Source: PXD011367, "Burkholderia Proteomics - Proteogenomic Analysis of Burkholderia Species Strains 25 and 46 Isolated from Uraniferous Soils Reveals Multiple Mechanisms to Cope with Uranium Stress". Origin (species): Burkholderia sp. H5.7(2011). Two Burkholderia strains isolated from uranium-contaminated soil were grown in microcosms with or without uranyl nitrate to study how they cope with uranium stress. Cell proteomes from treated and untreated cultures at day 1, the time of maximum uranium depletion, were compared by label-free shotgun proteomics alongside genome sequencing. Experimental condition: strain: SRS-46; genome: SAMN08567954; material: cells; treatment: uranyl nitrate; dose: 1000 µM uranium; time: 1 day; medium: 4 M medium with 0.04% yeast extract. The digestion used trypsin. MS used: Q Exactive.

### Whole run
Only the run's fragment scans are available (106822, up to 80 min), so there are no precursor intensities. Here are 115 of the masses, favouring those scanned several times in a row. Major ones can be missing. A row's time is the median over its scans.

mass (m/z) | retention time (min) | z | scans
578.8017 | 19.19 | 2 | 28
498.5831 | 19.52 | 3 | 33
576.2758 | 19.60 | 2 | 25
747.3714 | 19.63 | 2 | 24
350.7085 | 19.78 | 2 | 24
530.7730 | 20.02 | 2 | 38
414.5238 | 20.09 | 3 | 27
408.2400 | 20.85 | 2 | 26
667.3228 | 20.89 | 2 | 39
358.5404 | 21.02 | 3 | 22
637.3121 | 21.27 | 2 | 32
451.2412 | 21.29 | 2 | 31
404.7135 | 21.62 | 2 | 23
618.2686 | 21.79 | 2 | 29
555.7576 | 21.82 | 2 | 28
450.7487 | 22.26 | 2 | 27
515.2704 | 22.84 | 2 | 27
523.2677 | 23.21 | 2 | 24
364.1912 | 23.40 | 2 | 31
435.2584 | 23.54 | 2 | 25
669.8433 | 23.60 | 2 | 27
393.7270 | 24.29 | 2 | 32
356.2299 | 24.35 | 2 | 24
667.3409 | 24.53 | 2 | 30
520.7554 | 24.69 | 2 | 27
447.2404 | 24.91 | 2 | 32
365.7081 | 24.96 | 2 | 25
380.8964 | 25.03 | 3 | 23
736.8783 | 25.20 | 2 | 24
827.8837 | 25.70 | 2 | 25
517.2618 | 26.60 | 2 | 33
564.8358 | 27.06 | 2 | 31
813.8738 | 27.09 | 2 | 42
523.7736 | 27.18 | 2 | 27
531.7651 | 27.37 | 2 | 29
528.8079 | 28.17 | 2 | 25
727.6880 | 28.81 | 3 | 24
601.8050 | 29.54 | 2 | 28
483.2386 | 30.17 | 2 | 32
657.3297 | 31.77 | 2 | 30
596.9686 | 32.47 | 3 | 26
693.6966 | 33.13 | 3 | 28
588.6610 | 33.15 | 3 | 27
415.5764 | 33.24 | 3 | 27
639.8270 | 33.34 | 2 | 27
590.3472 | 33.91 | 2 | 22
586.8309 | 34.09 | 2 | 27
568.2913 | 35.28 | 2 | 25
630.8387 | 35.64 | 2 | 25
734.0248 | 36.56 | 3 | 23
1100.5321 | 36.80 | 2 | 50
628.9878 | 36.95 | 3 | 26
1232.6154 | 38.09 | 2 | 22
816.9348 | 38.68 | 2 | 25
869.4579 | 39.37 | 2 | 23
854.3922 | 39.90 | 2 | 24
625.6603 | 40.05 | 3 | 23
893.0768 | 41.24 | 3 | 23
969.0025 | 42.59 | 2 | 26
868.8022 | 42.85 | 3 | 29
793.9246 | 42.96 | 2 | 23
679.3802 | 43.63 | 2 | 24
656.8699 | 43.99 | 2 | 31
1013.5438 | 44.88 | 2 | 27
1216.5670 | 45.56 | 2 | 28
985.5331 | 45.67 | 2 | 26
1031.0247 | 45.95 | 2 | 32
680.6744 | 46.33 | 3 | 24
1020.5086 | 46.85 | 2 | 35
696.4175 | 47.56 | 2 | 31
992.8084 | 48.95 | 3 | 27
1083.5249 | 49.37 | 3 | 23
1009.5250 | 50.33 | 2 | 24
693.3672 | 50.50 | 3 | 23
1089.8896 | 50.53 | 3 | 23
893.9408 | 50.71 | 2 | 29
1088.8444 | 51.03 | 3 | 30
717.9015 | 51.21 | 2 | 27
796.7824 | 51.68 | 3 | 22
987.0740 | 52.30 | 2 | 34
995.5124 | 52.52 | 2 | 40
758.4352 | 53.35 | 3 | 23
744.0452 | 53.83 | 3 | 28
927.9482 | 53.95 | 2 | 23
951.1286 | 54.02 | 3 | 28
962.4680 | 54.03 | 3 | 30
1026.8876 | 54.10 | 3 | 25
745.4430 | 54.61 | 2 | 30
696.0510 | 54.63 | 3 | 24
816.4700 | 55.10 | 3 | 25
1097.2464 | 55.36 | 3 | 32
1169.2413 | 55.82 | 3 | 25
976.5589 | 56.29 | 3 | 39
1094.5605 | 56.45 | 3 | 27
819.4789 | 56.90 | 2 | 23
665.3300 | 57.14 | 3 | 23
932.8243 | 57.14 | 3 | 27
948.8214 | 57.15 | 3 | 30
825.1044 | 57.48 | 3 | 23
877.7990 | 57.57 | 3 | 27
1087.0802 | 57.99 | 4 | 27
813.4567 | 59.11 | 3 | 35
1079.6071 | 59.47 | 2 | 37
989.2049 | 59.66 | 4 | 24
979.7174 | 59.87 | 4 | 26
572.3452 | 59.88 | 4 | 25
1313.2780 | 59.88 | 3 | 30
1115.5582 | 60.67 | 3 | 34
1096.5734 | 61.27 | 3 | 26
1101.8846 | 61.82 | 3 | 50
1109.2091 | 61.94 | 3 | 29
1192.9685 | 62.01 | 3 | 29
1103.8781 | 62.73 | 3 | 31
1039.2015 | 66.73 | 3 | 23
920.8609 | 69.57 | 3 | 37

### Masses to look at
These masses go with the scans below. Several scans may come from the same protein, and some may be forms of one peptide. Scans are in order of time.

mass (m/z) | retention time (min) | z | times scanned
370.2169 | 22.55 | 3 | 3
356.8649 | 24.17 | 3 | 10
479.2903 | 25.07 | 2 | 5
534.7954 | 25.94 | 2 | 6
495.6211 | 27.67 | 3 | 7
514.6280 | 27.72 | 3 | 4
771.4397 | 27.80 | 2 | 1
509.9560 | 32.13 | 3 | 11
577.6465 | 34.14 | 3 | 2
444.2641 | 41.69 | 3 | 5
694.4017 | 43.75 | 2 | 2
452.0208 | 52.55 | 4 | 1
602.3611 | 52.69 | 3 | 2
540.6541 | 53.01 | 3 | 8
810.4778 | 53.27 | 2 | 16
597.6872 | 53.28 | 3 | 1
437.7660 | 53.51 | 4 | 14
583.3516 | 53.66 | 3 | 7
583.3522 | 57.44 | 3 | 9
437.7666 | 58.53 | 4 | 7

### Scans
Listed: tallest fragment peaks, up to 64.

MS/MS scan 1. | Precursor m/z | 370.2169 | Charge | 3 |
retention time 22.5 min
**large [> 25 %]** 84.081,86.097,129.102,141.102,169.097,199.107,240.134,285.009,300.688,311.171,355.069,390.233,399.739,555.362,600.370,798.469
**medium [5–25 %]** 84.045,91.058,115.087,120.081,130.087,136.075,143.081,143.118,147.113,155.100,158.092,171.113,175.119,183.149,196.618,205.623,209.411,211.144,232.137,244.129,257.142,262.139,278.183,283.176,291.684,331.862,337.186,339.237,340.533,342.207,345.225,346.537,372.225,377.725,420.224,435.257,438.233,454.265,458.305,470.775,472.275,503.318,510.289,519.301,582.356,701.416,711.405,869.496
Fragment matches: 147.113 [y1 +K]; 262.139 [y2 +D]; 390.233 [y3 +K]; 503.318 [y4 +L]; 600.370 [y5 +P]; 300.688 [y5^2+]; 701.416 [y6 +T]; 798.469 [y7 +P]; 399.739 [y7^2+]; 435.257 [y8^2+ +A]; 470.775 [y9^2+ +A]; 519.301 [y10^2+ +P]; 346.537 [y10^3+]; 169.097 [b2 +AP]; 240.134 [b3 +A]; 311.171 [b4 +A]; 129.102 [y1-H2O]; 130.087 [y1-NH3]; 244.129 [y2-H2O]; 372.225 [y3-H2O]; 582.356 [y5-H2O]; 291.684 [y5-H2O^2+]; 342.207 [y6-H2O^2+]; 141.102 [a2]; 283.176 [a4]; 115.087 [AA-CO internal]; 143.081 [AA internal]; 171.113 [PT-CO internal]; 183.149 [PL-CO internal]; 199.107 [PT internal]; 211.144 [PL internal]; 337.186 [PAAP internal]; 339.237 [PLK internal]; 438.233 [PAAPT internal]; 454.265 [PLKD internal]; 84.081 [immonium K-NH3]; 86.097 [immonium L/I]
Best match: APAAPTPLKDK
Reliability: very strong, 99%

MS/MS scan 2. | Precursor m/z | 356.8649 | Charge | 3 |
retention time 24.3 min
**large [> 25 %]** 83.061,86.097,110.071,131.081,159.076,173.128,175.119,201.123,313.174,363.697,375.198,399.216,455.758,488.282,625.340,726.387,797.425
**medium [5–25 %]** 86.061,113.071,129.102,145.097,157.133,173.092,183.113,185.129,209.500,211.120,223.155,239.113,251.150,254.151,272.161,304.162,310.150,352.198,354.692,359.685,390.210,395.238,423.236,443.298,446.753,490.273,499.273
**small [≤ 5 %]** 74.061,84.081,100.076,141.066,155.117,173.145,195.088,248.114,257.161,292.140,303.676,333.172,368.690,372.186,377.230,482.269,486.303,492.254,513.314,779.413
Fragment matches: 175.119 [y1 +R]; 304.162 [y2 +E]; 375.198 [y3 +A]; 488.282 [y4 +I]; 625.340 [y5 +H]; 313.174 [y5^2+]; 726.387 [y6 +T]; 363.697 [y6^2+]; 797.425 [y7 +A]; 399.216 [y7^2+]; 455.758 [y8^2+ +L]; 499.273 [y9^2+ +S]; 159.076 [b2 +AS]; 272.161 [b3 +L]; 354.692 [y6-H2O^2+]; 779.413 [y7-H2O]; 390.210 [y7-H2O^2+]; 446.753 [y8-H2O^2+]; 490.273 [y9-H2O^2+]; 141.066 [b2-H2O]; 254.151 [b3-H2O]; 131.081 [a2]; 145.097 [AT-CO internal]; 157.133 [LA-CO internal]; 173.092 [AT internal]; 173.128 [SL-CO internal]; 183.113 [SL-H2O internal]; 185.129 [LA internal]; 201.123 [SL internal]; 211.120 [TH-CO internal]; 223.155 [HI-CO internal]; 239.113 [TH internal]; 251.150 [HI internal]; 292.140 [ATH-H2O internal]; 310.150 [ATH internal]; 352.198 [THI internal]; 423.236 [LATH internal]; 74.061 [immonium T]; 86.097 [immonium L/I]; 110.071 [immonium H]
Best match: ASLATHIAER
Reliability: very strong, 99%

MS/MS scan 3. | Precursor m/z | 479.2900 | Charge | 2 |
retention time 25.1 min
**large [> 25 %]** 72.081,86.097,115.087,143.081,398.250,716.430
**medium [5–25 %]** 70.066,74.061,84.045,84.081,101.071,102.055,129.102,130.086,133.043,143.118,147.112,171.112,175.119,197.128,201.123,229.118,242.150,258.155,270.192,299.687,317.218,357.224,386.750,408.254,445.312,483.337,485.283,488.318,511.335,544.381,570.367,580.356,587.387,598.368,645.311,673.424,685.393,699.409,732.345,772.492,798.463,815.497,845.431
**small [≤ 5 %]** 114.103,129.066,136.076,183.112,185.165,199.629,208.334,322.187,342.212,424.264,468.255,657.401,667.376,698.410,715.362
Fragment matches: 147.112 [y1 +K]; 317.218 [y3 +AV]; 488.318 [y4 +K(carb)]; 587.387 [y5 +V]; 716.430 [y6 +E]; 815.497 [y7 +V]; 408.254 [y7^2+]; 143.081 [b2 +AA]; 242.150 [b3 +V]; 129.102 [y1-H2O]; 130.086 [y1-NH3]; 699.409 [y6-NH3]; 115.087 [a2]; 342.212 [VK(carb)A internal]; 72.081 [immonium V]; 84.045 [immonium E-H2O]; 84.081 [immonium K-NH3]; 102.055 [immonium E]
Best match: AAVEVK(carb)AVK
Reliability: strong, 90%

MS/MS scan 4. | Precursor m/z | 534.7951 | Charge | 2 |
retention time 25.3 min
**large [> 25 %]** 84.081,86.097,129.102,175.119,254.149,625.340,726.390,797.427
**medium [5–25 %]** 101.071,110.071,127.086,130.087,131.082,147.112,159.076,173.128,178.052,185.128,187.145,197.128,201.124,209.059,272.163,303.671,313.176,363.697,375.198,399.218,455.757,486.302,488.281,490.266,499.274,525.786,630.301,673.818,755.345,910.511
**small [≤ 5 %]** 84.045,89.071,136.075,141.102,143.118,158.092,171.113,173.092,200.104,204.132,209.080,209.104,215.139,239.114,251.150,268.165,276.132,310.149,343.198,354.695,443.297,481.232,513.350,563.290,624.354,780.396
The same neutral mass as scan 2, at another charge. Recurring here: scan 2's y5, y5^2+, y6, y6^2+, y7, y7^2+, y8^2+ and y9^2+.
Fragment matches: 175.119 [y1 +R]; 375.198 [y3 +AE]; 488.281 [y4 +I]; 625.340 [y5 +H]; 313.176 [y5^2+]; 726.390 [y6 +T]; 363.697 [y6^2+]; 797.427 [y7 +A]; 399.218 [y7^2+]; 910.511 [y8 +L]; 455.757 [y8^2+]; 499.274 [y9^2+ +S]; 159.076 [b2 +AS]; 272.163 [b3 +L]; 343.198 [b4 +A]; 158.092 [y1-NH3]; 354.695 [y6-H2O^2+]; 780.396 [y7-NH3]; 490.266 [y9-H2O^2+]; 254.149 [b3-H2O]; 563.290 [b6-H2O]; 131.082 [a2]; 525.786 [prec-H2O^2+]; 173.092 [AT internal]; 173.128 [SL-CO internal]; 185.128 [LA internal]; 201.124 [SL internal]; 239.114 [TH internal]; 251.150 [HI internal]; 310.149 [ATH internal]; 84.045 [immonium E-H2O]; 86.097 [immonium L/I]; 110.071 [immonium H]
Best match: ASLATHIAER
Reliability: very strong, 99%

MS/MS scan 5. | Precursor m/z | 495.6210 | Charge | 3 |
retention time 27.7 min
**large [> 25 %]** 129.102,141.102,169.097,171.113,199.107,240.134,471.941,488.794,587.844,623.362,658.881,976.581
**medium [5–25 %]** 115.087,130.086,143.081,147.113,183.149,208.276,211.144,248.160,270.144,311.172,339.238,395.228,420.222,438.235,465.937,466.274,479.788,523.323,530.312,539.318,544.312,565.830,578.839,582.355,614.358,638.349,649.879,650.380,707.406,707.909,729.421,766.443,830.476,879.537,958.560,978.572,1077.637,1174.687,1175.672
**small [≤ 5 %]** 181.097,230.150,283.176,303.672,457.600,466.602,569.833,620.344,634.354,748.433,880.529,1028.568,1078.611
Compared with scan 1, this peptide measures about 376.21 Da heavier. Recurring here: that scan's b2, b3, b4 and y1. Shifted by that mass, divided by the ion's charge: that scan's y2 to 638.349 (y5 here), y3 to 766.443 (y6 here), y4 to 879.537 (y7 here), y5 to 976.581 (y8 here), y5^2+ to 488.794 (y8^2+ here).
Fragment matches: 147.113 [y1 +K]; 248.160 [y2 +T]; 395.228 [y3 +F]; 523.323 [y4 +K]; 638.349 [y5 +D]; 766.443 [y6 +K]; 879.537 [y7 +L]; 976.581 [y8 +P]; 488.794 [y8^2+]; 1077.637 [y9 +T]; 539.318 [y9^2+]; 1174.687 [y10 +P]; 587.844 [y10^2+]; 623.362 [y11^2+ +A]; 658.881 [y12^2+ +A]; 707.406 [y13^2+ +P]; 471.941 [y13^3+]; 169.097 [b2 +AP]; 240.134 [b3 +A]; 311.172 [b4 +A]; 129.102 [y1-H2O]; 130.086 [y1-NH3]; 230.150 [y2-H2O]; 620.344 [y5-H2O]; 748.433 [y6-H2O]; 479.788 [y8-H2O^2+]; 530.312 [y9-H2O^2+]; 578.839 [y10-H2O^2+]; 614.358 [y11-H2O^2+]; 649.879 [y12-H2O^2+]; 830.476 [b9-NH3]; 141.102 [a2]; 283.176 [a4]; 115.087 [AA-CO internal]; 143.081 [AA internal]; 171.113 [PT-CO internal]; 181.097 [PT-H2O internal]; 183.149 [PL-CO internal]; 199.107 [PT internal]; 211.144 [PL internal]; 270.144 [APT internal]; 339.238 [PLK internal]; 438.235 [PAAPT internal]; 650.380 [y12-H2O^2+ isotope]; 707.909 [y13^2+ isotope]
Best match: APAAPTPLKDKFTK
Reliability: very strong, 99%

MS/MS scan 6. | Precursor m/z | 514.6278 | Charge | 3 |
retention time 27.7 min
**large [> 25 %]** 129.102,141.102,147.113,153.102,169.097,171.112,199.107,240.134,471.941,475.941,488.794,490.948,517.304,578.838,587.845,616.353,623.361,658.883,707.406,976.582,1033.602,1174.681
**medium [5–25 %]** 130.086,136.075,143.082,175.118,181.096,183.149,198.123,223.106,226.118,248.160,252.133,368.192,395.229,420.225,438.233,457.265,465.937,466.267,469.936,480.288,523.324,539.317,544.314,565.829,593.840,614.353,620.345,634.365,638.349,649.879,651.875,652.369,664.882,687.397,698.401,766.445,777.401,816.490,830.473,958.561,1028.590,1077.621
Relative to scan 5, this peptide measures about 57.02 Da heavier. The peaks in common include that scan's y9, y9^2+, y10, y10^2+, y11^2+, y12^2+, y13^2+ and y13^3+. Moved by the same mass: scan 5's b2 to 226.118, b4 to 368.192.
Fragment matches: 147.113 [y1 +K]; 248.160 [y2 +T]; 395.229 [y3 +F]; 523.324 [y4 +K]; 638.349 [y5 +D]; 766.445 [y6 +K]; 976.582 [y8 +PL]; 488.794 [y8^2+]; 1077.621 [y9 +T]; 539.317 [y9^2+]; 1174.681 [y10 +P]; 587.845 [y10^2+]; 623.361 [y11^2+ +A]; 658.883 [y12^2+ +A]; 707.406 [y13^2+ +P]; 471.941 [y13^3+]; 226.118 [b2 +(cam)-AP]; 368.192 [b4 +AA]; 129.102 [y1-H2O]; 130.086 [y1-NH3]; 620.345 [y5-H2O]; 958.561 [y8-H2O]; 578.838 [y10-H2O^2+]; 614.353 [y11-H2O^2+]; 649.879 [y12-H2O^2+]; 698.401 [y13-H2O^2+]; 198.123 [a2]; 240.134 [PAA internal]; 438.233 [PAAPT internal]; 652.369 [PTPLKD internal]
Best match: (cam)-APAAPTPLKDKFTK
Reliability: moderate, 65%

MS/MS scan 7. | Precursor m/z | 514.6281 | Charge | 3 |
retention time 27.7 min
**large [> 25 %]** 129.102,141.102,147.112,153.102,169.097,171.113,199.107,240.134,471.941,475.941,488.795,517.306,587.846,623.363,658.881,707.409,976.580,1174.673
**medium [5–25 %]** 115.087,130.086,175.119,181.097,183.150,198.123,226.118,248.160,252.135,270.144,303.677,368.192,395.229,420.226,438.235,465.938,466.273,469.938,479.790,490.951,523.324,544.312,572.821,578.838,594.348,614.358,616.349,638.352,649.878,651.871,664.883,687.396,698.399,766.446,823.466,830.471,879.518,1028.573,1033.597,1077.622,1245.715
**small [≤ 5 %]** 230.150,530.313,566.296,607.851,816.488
Against scan 5, this peptide measures about 57.02 Da heavier. The peaks in common include that scan's y8^2+, y9, y10, y10^2+, y11^2+, y12^2+, y13^2+ and y13^3+. Shifted by that mass: scan 5's b2 to 226.118, b4 to 368.192.
Fragment matches: 147.112 [y1 +K]; 248.160 [y2 +T]; 395.229 [y3 +F]; 523.324 [y4 +K]; 638.352 [y5 +D]; 766.446 [y6 +K]; 879.518 [y7 +L]; 976.580 [y8 +P]; 488.795 [y8^2+]; 1077.622 [y9 +T]; 1174.673 [y10 +P]; 587.846 [y10^2+]; 1245.715 [y11 +A]; 623.363 [y11^2+]; 658.881 [y12^2+ +A]; 707.409 [y13^2+ +P]; 471.941 [y13^3+]; 226.118 [b2 +(cam)-AP]; 368.192 [b4 +AA]; 566.296 [b6 +PT]; 129.102 [y1-H2O]; 130.086 [y1-NH3]; 230.150 [y2-H2O]; 479.790 [y8-H2O^2+]; 530.313 [y9-H2O^2+]; 578.838 [y10-H2O^2+]; 614.358 [y11-H2O^2+]; 649.878 [y12-H2O^2+]; 198.123 [a2]; 141.102 [PA-CO internal]; 169.097 [PA internal]; 171.113 [PT-CO internal]; 181.097 [PT-H2O internal]; 199.107 [PT internal]; 240.134 [PAA internal]; 252.135 [APT-H2O internal]; 270.144 [APT internal]; 438.235 [PAAPT internal]
Best match: (cam)-APAAPTPLKDKFTK
Reliability: strong, 85%

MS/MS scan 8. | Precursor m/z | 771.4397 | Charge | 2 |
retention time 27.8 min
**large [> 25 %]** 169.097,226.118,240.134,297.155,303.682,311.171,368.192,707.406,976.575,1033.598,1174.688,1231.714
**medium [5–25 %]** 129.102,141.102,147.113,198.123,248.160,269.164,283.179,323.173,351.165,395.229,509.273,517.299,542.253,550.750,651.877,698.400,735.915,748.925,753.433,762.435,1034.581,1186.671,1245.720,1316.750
Same neutral mass as scan 7, in a different charge state and at about the same time. Shared peaks include scan 7's b4, y1, y2, y3, y8, y10, y11 and y13^2+.
Fragment matches: 147.113 [y1 +K]; 248.160 [y2 +T]; 395.229 [y3 +F]; 976.575 [y8]; 1174.688 [y10 +PT]; 1245.720 [y11 +A]; 1316.750 [y12 +A]; 707.406 [y13^2+ +P]; 226.118 [b2 +(cam)-AP]; 297.155 [b3 +A]; 368.192 [b4 +A]; 129.102 [y1-H2O]; 698.400 [y13-H2O^2+]; 198.123 [a2]; 269.164 [a3]; 762.435 [prec-H2O^2+]; 141.102 [PA-CO internal]; 169.097 [PA internal]; 240.134 [PAA internal]
Best match: (cam)-APAAPTPLKDKFTK
Reliability: weak, 55%

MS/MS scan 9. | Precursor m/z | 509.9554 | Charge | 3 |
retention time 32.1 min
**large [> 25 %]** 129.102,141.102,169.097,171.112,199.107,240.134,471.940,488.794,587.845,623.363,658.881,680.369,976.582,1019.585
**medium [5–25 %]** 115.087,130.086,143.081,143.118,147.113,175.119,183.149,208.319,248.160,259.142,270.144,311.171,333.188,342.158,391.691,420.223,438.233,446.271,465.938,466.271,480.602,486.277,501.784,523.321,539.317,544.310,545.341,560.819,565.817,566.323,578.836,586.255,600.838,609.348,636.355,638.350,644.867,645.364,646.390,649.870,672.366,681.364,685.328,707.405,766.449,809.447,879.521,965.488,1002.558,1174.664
Fragment matches: no assignments
Best match: no confident match

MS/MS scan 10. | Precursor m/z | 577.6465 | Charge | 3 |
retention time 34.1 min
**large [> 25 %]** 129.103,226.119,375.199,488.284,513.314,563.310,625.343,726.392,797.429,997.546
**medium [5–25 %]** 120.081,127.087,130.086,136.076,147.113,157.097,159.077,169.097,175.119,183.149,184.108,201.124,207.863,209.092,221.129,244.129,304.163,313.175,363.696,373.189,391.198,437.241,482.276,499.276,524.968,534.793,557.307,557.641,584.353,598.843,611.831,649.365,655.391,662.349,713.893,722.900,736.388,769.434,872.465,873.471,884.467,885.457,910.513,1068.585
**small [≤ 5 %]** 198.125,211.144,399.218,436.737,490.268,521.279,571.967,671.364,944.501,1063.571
Relative to scan 4, this peptide measures about 662.34 Da heavier. Shared peaks include that scan's y5, y5^2+, y6, y6^2+, y7, y7^2+, y8 and y9^2+.
Fragment matches: 175.119 [y1 +R]; 304.163 [y2 +E]; 375.199 [y3 +A]; 488.284 [y4 +I]; 625.343 [y5 +H]; 313.175 [y5^2+]; 726.392 [y6 +T]; 363.696 [y6^2+]; 797.429 [y7 +A]; 399.218 [y7^2+]; 910.513 [y8 +L]; 997.546 [y9 +S]; 499.276 [y9^2+]; 1068.585 [y10 +A]; 534.793 [y10^2+]; 598.843 [y11^2+ +K]; 649.365 [y12^2+ +T]; 722.900 [y13^2+ +F]; 490.268 [y9-H2O^2+]; 713.893 [y13-H2O^2+]; 209.092 [b3-NH3^2+]; 571.967 [prec-NH3^3+]; 159.077 [AS internal]; 201.124 [SL internal]; 120.081 [immonium F]
Best match: DK(carb)FTKASLATHIAER
Reliability: weak, 60%
Competing matches: (carb)-DKFTKASLATHIAER - very weak, 20%; DKFTK(carb)ASLATHIAER - very weak, 5%
The doubt is over which residue is modified.

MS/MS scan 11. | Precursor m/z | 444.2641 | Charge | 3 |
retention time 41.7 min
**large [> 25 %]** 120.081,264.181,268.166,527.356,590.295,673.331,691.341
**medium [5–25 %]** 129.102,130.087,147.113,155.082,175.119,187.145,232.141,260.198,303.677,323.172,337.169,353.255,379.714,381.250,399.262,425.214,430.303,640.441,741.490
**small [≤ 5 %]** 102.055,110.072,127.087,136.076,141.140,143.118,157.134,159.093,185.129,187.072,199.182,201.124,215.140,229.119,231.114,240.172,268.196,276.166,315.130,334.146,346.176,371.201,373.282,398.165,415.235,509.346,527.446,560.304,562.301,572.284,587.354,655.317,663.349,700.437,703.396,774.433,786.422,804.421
Fragment matches: 147.113 [y1 +K]; 260.198 [y2 +L]; 373.282 [y3 +L]; 187.145 [y3^2+]; 430.303 [y4 +G]; 527.356 [y5 +P]; 264.181 [y5^2+]; 640.441 [y6 +L]; 741.490 [y7 +T]; 590.295 [b6]; 691.341 [b7 +T]; 346.176 [b7^2+]; 804.421 [b8 +L]; 129.102 [y1-H2O]; 130.087 [y1-NH3]; 425.214 [b5-H2O]; 572.284 [b6-H2O]; 673.331 [b7-H2O]; 337.169 [b7-H2O^2+]; 786.422 [b8-H2O]; 562.301 [a6]; 663.349 [a7]; 127.087 [PG-CO internal]; 155.082 [PG internal]; 187.072 [GE internal]; 215.140 [TL internal]; 268.166 [LPG internal]; 315.130 [GAGE internal]; 381.250 [LPGL internal]; 102.055 [immonium E]; 120.081 [immonium F]
Best match: KGAGEFTLPGLLK
Reliability: very strong, 99%

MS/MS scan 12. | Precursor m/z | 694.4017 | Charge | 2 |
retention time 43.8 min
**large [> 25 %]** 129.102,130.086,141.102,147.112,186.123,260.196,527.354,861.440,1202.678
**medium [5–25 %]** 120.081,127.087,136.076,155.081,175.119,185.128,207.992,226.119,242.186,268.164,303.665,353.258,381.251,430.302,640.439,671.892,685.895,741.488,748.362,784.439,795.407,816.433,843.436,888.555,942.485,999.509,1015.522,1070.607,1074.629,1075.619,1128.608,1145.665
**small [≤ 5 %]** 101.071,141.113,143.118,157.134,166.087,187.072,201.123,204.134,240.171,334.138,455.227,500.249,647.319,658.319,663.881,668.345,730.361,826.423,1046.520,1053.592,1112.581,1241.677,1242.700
Compared with scan 11, the neutral mass is about 57.02 Da heavier. Shared peaks include scan 11's y1, y2, y4, y5, y6 and y7. Shifted by that mass: scan 11's b6 to 647.319, b7 to 748.362, b8 to 861.440.
Fragment matches: 147.112 [y1 +K]; 260.196 [y2 +L]; 430.302 [y4 +GL]; 527.354 [y5 +P]; 640.439 [y6 +L]; 741.488 [y7 +T]; 888.555 [y8 +F]; 1074.629 [y10 +GE]; 1145.665 [y11 +A]; 1202.678 [y12 +G]; 500.249 [b5]; 647.319 [b6 +F]; 748.362 [b7 +T]; 861.440 [b8 +L]; 1015.522 [b10 +PG]; 1128.608 [b11 +L]; 1241.677 [b12 +L]; 129.102 [y1-H2O]; 130.086 [y1-NH3]; 242.186 [y2-H2O]; 226.119 [b2-NH3]; 730.361 [b7-H2O]; 843.436 [b8-H2O]; 685.895 [prec-NH3^2+]; 127.087 [PG-CO internal]; 155.081 [PG internal]; 187.072 [GE internal]; 268.164 [LPG internal]; 334.138 [GEF internal]; 381.251 [LPGL internal]; 120.081 [immonium F]
Best match: K(cam)GAGEFTLPGLLK
Reliability: weak, 55%
Competing matches: (cam)-KGAGEFTLPGLLK - very weak, 20%
The doubt is over which residue is modified.

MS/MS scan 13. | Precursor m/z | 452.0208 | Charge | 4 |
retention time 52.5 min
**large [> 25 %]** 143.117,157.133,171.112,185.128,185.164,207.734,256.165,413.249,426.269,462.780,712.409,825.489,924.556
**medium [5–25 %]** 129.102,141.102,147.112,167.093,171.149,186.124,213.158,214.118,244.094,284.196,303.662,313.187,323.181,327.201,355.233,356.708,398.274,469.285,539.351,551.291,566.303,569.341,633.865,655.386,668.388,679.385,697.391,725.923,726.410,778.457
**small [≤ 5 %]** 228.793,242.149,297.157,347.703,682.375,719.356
Fragment matches: 147.112 [y1 +K]; 469.285 [y3 +H(cam)K]; 655.386 [y5 +SV]; 712.409 [y6 +G]; 356.708 [y6^2+]; 825.489 [y7 +L]; 413.249 [y7^2+]; 924.556 [y8 +V]; 462.780 [y8^2+]; 569.341 [y10^2+ +NV]; 633.865 [y11^2+ +E]; 725.923 [y13^2+ +AL]; 171.112 [b2 +AV]; 284.196 [b3 +L]; 355.233 [b4 +A]; 426.269 [b5 +A]; 539.351 [b6 +L]; 668.388 [b7 +E]; 129.102 [y1-H2O]; 347.703 [y6-H2O^2+]; 143.117 [a2]; 398.274 [a5]; 157.133 [LA-CO internal]; 185.128 [LA internal]; 185.164 [VL-CO internal]; 186.124 [NV-CO internal]; 213.158 [VL internal]; 214.118 [NV internal]; 256.165 [LAA internal]; 313.187 [NVV internal]; 323.181 [H(cam)K internal]
Best match: AVLAALENVVLGSVH(cam)KK
Reliability: moderate, 65%
Competing matches: AVLAALENVVLGSVHK(cam)K - very weak, 10%
The doubt is over which residue is modified.

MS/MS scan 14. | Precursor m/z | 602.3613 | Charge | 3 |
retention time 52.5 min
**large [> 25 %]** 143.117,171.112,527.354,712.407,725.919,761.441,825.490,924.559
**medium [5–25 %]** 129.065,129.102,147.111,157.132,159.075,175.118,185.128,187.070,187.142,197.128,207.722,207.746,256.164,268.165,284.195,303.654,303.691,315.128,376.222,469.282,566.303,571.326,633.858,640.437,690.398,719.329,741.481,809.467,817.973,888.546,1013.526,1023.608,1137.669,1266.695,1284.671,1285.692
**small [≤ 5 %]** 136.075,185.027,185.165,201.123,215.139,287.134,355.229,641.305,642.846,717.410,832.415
Fragment matches: 147.111 [y1 +K]; 469.282 [y3 +H(cam)K]; 712.407 [y6 +GSV]; 825.490 [y7 +L]; 924.559 [y8 +V]; 1137.669 [y10 +NV]; 1266.695 [y11 +E]; 633.858 [y11^2+]; 690.398 [y12^2+ +L]; 725.919 [y13^2+ +A]; 761.441 [y14^2+ +A]; 817.973 [y15^2+ +L]; 171.112 [b2 +AV]; 284.195 [b3 +L]; 355.229 [b4 +A]; 129.102 [y1-H2O]; 717.410 [y13-NH3^2+]; 809.467 [y15-NH3^2+]; 143.117 [a2]; 157.132 [LA-CO internal]; 185.128 [LA internal]; 256.164 [LAA internal]
Best match: AVLAALENVVLGSVH(cam)KK
Reliability: moderate, 65%
Competing matches: AVLAALENVVLGSVHK(cam)K - very weak, 10%
The doubt is over which residue is modified.

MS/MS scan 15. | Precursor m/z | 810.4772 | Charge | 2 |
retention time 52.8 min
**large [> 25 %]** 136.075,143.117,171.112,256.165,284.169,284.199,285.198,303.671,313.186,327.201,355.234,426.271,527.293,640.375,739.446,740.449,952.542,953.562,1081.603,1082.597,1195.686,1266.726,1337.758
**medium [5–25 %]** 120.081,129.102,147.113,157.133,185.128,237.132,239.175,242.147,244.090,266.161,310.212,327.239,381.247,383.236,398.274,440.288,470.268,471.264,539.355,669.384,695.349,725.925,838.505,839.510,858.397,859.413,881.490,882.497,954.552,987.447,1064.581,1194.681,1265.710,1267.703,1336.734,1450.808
Fragment matches: 147.113 [y1 +K]; 284.169 [y2 +H]; 383.236 [y3 +V]; 470.268 [y4 +S]; 527.293 [y5 +G]; 640.375 [y6 +L]; 739.446 [y7 +V]; 838.505 [y8 +V]; 952.542 [y9 +N]; 1081.603 [y10 +E]; 1194.681 [y11 +L]; 1265.710 [y12 +A]; 1336.734 [y13 +A]; 171.112 [b2 +AV]; 284.199 [b3 +L]; 355.234 [b4 +A]; 426.271 [b5 +A]; 539.355 [b6 +L]; 129.102 [y1-H2O]; 266.161 [y2-H2O]; 1064.581 [y10-NH3]; 143.117 [a2]; 327.239 [a4]; 398.274 [a5]; 157.133 [LA-CO internal]; 185.128 [LA internal]; 237.132 [VH internal]; 244.090 [EN internal]; 256.165 [LAA internal]; 313.186 [NVV internal]
Best match: AVLAALENVVLGSVHK
Reliability: very strong, 99%

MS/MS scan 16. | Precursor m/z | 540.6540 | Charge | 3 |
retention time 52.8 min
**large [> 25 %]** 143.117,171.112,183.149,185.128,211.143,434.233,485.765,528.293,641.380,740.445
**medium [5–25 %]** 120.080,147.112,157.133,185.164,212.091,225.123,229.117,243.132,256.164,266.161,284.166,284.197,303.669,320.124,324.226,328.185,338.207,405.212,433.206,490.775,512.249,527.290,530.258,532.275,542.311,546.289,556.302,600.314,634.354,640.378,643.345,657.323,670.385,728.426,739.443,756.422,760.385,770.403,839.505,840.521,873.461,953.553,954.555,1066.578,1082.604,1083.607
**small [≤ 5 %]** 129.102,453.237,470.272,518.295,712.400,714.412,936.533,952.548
The same neutral mass as scan 15, at another charge and at about the same time. Shared peaks include scan 15's b3, y1, y2, y4, y5, y6, y7 and y9.
Fragment matches: 147.112 [y1 +K]; 284.166 [y2 +H]; 470.272 [y4 +SV]; 527.290 [y5 +G]; 640.378 [y6 +L]; 739.443 [y7 +V]; 952.548 [y9 +NV]; 171.112 [b2 +AV]; 284.197 [b3 +L]; 129.102 [y1-H2O]; 266.161 [y2-H2O]; 453.237 [y4-NH3]; 728.426 [b15-H2O^2+]; 143.117 [a2]; 256.164 [LAA internal]
Best match: AVLAALENVVLGSVHK
Reliability: very strong, 99%

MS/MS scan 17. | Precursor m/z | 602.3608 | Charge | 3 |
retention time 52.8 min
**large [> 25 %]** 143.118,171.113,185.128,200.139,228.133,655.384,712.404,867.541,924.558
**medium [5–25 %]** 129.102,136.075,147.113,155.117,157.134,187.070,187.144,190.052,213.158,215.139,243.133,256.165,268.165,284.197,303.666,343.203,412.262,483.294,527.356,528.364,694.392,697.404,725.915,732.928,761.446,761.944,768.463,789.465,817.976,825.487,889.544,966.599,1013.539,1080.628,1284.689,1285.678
Fragment matches: 147.113 [y1 +K]; 655.384 [y6]; 768.463 [y7 +L]; 867.541 [y8 +V]; 966.599 [y9 +V]; 697.404 [y13^2+]; 732.928 [y14^2+ +A]; 789.465 [y15^2+ +L]; 228.133 [b2 +(cam)-AV]; 412.262 [b4 +LA]; 483.294 [b5 +A]; 129.102 [y1-H2O]; 200.139 [a2]; 256.165 [LAA internal]; 284.197 [VLA internal]
Best match: (cam)-AVLAALENVVLGSVHKK
Reliability: weak, 40%
Competing matches: AVLAALENVVLGSVH(cam)KK - very weak, 10%; AVLAALE(cam)NVVLGSVHKK - very weak, 5%
The doubt is over which residue is modified.

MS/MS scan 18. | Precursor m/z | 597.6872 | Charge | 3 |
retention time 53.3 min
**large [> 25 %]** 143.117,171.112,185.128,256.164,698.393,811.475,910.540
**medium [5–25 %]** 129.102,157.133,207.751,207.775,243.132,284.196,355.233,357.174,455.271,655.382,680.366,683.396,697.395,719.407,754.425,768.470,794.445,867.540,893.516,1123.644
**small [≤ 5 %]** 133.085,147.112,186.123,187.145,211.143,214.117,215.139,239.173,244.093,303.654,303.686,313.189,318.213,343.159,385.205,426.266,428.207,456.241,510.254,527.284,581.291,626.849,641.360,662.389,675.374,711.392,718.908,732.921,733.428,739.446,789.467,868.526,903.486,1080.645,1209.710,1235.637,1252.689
Compared with scan 16, the neutral mass is about 171.10 Da heavier. Recurring here: that scan's b2, b3 and y1. Shifted by that mass: scan 16's y2 to 455.271 (y3 here), y4 to 641.360 (y5 here), y5 to 698.393 (y6 here), y6 to 811.475 (y7 here), y7 to 910.540 (y8 here).
Fragment matches: 147.112 [y1 +K]; 318.213 [y2 +K(carb)]; 455.271 [y3 +H]; 641.360 [y5 +SV]; 698.393 [y6 +G]; 811.475 [y7 +L]; 910.540 [y8 +V]; 1123.644 [y10 +NV]; 1252.689 [y11 +E]; 626.849 [y11^2+]; 683.396 [y12^2+ +L]; 718.908 [y13^2+ +A]; 754.425 [y14^2+ +A]; 171.112 [b2 +AV]; 284.196 [b3 +L]; 355.233 [b4 +A]; 426.266 [b5 +A]; 129.102 [y1-H2O]; 794.445 [y7-NH3]; 893.516 [y8-NH3]; 143.117 [a2]; 157.133 [LA-CO internal]; 185.128 [LA internal]; 186.123 [NV-CO internal]; 214.117 [NV internal]; 215.139 [LE-CO internal]; 243.132 [LE internal]; 244.093 [EN internal]; 256.164 [LAA internal]; 343.159 [ENV internal]; 357.174 [LEN internal]; 385.205 [AALE internal]; 456.241 [LENV internal]; 719.407 [y13^2+ isotope]
Best match: AVLAALENVVLGSVHK(carb)K
Reliability: strong, 90%

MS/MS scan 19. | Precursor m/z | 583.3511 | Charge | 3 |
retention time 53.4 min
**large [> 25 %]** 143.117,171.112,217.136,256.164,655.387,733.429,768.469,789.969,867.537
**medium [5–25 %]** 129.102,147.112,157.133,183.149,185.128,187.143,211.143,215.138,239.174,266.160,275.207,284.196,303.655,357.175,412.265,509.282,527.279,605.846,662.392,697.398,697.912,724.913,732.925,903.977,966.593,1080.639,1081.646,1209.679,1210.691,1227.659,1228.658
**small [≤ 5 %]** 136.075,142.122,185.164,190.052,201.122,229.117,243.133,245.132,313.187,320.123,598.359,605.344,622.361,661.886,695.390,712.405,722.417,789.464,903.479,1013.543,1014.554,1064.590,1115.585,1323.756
Compared with scan 18, the neutral mass is about 43.01 Da lighter. The peaks in common include that scan's b2, b3 and y1. Moved by the same mass: that scan's y2 to 275.207, y3 to 412.265, y5 to 598.359, y6 to 655.387, y7 to 768.469.
Fragment matches: 147.112 [y1 +K]; 275.207 [y2 +K]; 412.265 [y3 +H]; 256.164 [y4^2+ +V]; 598.359 [y5 +S]; 655.387 [y6 +G]; 768.469 [y7 +L]; 867.537 [y8 +V]; 966.593 [y9 +V]; 1080.639 [y10 +N]; 1209.679 [y11 +E]; 605.344 [y11^2+]; 661.886 [y12^2+ +L]; 697.398 [y13^2+ +A]; 732.925 [y14^2+ +A]; 789.464 [y15^2+ +L]; 171.112 [b2 +AV]; 284.196 [b3 +L]; 129.102 [y1-H2O]; 143.117 [a2]; 157.133 [LA-CO internal]; 185.128 [LA internal]; 215.138 [LE-CO internal]; 243.133 [LE internal]; 266.160 [HK internal]; 313.187 [NVV internal]; 357.175 [LEN internal]
Best match: AVLAALENVVLGSVHKK
Reliability: very strong, 99%

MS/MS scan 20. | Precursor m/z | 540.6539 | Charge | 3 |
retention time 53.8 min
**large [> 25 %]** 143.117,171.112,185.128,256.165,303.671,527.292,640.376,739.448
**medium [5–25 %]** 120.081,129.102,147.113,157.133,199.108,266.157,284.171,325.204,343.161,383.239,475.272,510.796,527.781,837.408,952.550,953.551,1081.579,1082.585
The same neutral mass as scan 15, in a different charge state. The peaks in common include that scan's b2, y1, y2, y3, y5, y6, y7 and y9.
Fragment matches: 147.113 [y1 +K]; 284.171 [y2 +H]; 383.239 [y3 +V]; 527.292 [y5 +GS]; 640.376 [y6 +L]; 739.448 [y7 +V]; 952.550 [y9 +NV]; 171.112 [b2 +AV]; 129.102 [y1-H2O]; 143.117 [a2]; 157.133 [LA-CO internal]; 185.128 [LA internal]; 256.165 [LAA internal]; 343.161 [ENV internal]
Best match: AVLAALENVVLGSVHK
Reliability: very strong, 99%

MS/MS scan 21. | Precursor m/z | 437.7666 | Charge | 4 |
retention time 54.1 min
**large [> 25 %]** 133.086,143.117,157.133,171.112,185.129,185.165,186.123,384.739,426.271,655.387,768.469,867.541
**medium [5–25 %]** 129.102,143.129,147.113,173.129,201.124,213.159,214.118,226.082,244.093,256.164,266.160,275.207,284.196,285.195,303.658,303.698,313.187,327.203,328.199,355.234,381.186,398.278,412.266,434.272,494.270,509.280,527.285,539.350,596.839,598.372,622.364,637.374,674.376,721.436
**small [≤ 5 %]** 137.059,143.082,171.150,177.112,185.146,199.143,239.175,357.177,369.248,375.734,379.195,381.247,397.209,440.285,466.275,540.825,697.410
Same neutral mass as scan 19, at another charge. Recurring here: scan 19's y1, y2, y3, y5, y6, y7, y8 and y13^2+.
Fragment matches: 147.113 [y1 +K]; 275.207 [y2 +K]; 412.266 [y3 +H]; 598.372 [y5 +SV]; 655.387 [y6 +G]; 328.199 [y6^2+]; 768.469 [y7 +L]; 384.739 [y7^2+]; 867.541 [y8 +V]; 434.272 [y8^2+]; 540.825 [y10^2+ +NV]; 697.410 [y13^2+ +ALE]; 171.112 [b2 +AV]; 284.196 [b3 +L]; 355.234 [b4 +A]; 426.271 [b5 +A]; 539.350 [b6 +L]; 129.102 [y1-H2O]; 637.374 [y6-H2O]; 375.734 [y7-H2O^2+]; 596.839 [y11-NH3^2+]; 143.117 [a2]; 398.278 [a5]; 143.082 [AA internal]; 157.133 [LA-CO internal]; 171.150 [VV-CO internal]; 185.129 [LA internal]; 185.165 [VL-CO internal]; 186.123 [NV-CO internal]; 199.143 [VV internal]; 213.159 [VL internal]; 214.118 [NV internal]; 226.082 [EN-H2O internal]; 244.093 [EN internal]; 256.164 [LAA internal]; 266.160 [HK internal]; 313.187 [NVV internal]; 357.177 [LEN internal]; 369.248 [LAAL internal]; 381.186 [GSVH internal]
Best match: AVLAALENVVLGSVHKK
Reliability: very strong, 99%

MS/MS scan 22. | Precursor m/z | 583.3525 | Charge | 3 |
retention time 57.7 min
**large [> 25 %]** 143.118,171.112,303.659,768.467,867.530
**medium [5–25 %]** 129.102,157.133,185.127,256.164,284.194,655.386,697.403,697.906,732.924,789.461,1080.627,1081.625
Same neutral mass as scan 21, at another charge, but 4 min later. The peaks in common include that scan's b2, b3, y6, y7, y8 and y13^2+.
Fragment matches: 256.164 [y4^2+]; 655.386 [y6 +GS]; 768.467 [y7 +L]; 867.530 [y8 +V]; 1080.627 [y10 +NV]; 697.403 [y13^2+ +ALE]; 732.924 [y14^2+ +A]; 789.461 [y15^2+ +L]; 171.112 [b2 +AV]; 284.194 [b3 +L]; 129.102 [y1-H2O]; 143.118 [a2]; 157.133 [LA-CO internal]; 185.127 [LA internal]; 697.906 [y13^2+ isotope]; 1081.625 [y10 isotope]
Best match: AVLAALENVVLGSVHKK
Reliability: strong, 90%

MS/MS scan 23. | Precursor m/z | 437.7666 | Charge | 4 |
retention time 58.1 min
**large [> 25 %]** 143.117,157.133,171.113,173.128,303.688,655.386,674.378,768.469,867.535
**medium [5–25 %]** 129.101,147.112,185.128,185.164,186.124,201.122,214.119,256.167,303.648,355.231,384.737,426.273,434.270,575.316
Same precursor as scan 21, but 4 min later. Shared peaks include scan 21's b4, b5, y1, y6, y7, y7^2+, y8 and y8^2+.
Fragment matches: 147.112 [y1 +K]; 256.167 [y4^2+ +VHK]; 655.386 [y6 +GS]; 768.469 [y7 +L]; 384.737 [y7^2+]; 867.535 [y8 +V]; 434.270 [y8^2+]; 171.113 [b2 +AV]; 355.231 [b4 +LA]; 426.273 [b5 +A]; 129.101 [y1-H2O]; 143.117 [a2]; 157.133 [LA-CO internal]; 185.128 [LA internal]; 186.124 [NV-CO internal]; 214.119 [NV internal]
Best match: AVLAALENVVLGSVHKK
Reliability: very strong, 99%

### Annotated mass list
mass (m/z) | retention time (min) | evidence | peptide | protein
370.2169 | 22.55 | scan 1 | APAAPTPLKDK | DNA-binding protein (A0A118VFC0)
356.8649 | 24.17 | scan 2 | ASLATHIAER | a variant or close relative of DNA-binding protein (A0A118VFC0)
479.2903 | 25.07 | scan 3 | AAVEVK(carb)AVK | DNA-binding protein (A0A118VFC0)
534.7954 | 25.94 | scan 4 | ASLATHIAER | a variant or close relative of DNA-binding protein (A0A118VFC0)
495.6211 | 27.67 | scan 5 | APAAPTPLKDKFTK | DNA-binding protein (A0A118VFC0)
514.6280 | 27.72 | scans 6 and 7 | (cam)-APAAPTPLKDKFTK | DNA-binding protein (A0A118VFC0)
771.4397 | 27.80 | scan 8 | (cam)-APAAPTPLKDKFTK (uncertain) | DNA-binding protein (A0A118VFC0), if the peptide is right
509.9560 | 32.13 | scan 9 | unassigned | -
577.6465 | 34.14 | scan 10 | DK(carb)FTKASLATHIAER (site uncertain) | a variant or close relative of DNA-binding protein (A0A118VFC0)
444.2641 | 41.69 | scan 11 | KGAGEFTLPGLLK | DNA-binding protein (A0A118VFC0)
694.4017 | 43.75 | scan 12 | K(cam)GAGEFTLPGLLK (uncertain) | DNA-binding protein (A0A118VFC0), if the peptide is right
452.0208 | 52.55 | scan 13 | AVLAALENVVLGSVH(cam)KK (uncertain) | DNA-binding protein (A0A118VFC0), if the peptide is right
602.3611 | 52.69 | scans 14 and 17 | AVLAALENVVLGSVH(cam)KK (uncertain) | DNA-binding protein (A0A118VFC0), if the peptide is right
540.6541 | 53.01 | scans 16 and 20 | AVLAALENVVLGSVHK | DNA-binding protein (A0A118VFC0)
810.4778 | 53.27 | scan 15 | AVLAALENVVLGSVHK | DNA-binding protein (A0A118VFC0)
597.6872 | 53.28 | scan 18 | AVLAALENVVLGSVHK(carb)K | DNA-binding protein (A0A118VFC0)
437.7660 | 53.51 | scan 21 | AVLAALENVVLGSVHKK | DNA-binding protein (A0A118VFC0)
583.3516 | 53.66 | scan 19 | AVLAALENVVLGSVHKK | DNA-binding protein (A0A118VFC0)
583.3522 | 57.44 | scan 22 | AVLAALENVVLGSVHKK | DNA-binding protein (A0A118VFC0)
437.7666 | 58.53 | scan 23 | AVLAALENVVLGSVHKK | DNA-binding protein (A0A118VFC0)

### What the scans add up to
- Scans 1, 2, 3, 4, 5, 7, 10, 11, 15, 16, 18, 19, 20, 21, 22 and 23: 8 peptides of DNA-binding protein (BGV66_02630, A0A118VFC0, Burkholderia ubonensis) or of its close relatives. Scans 6, 8, 12, 13, 14 and 17 may belong here too.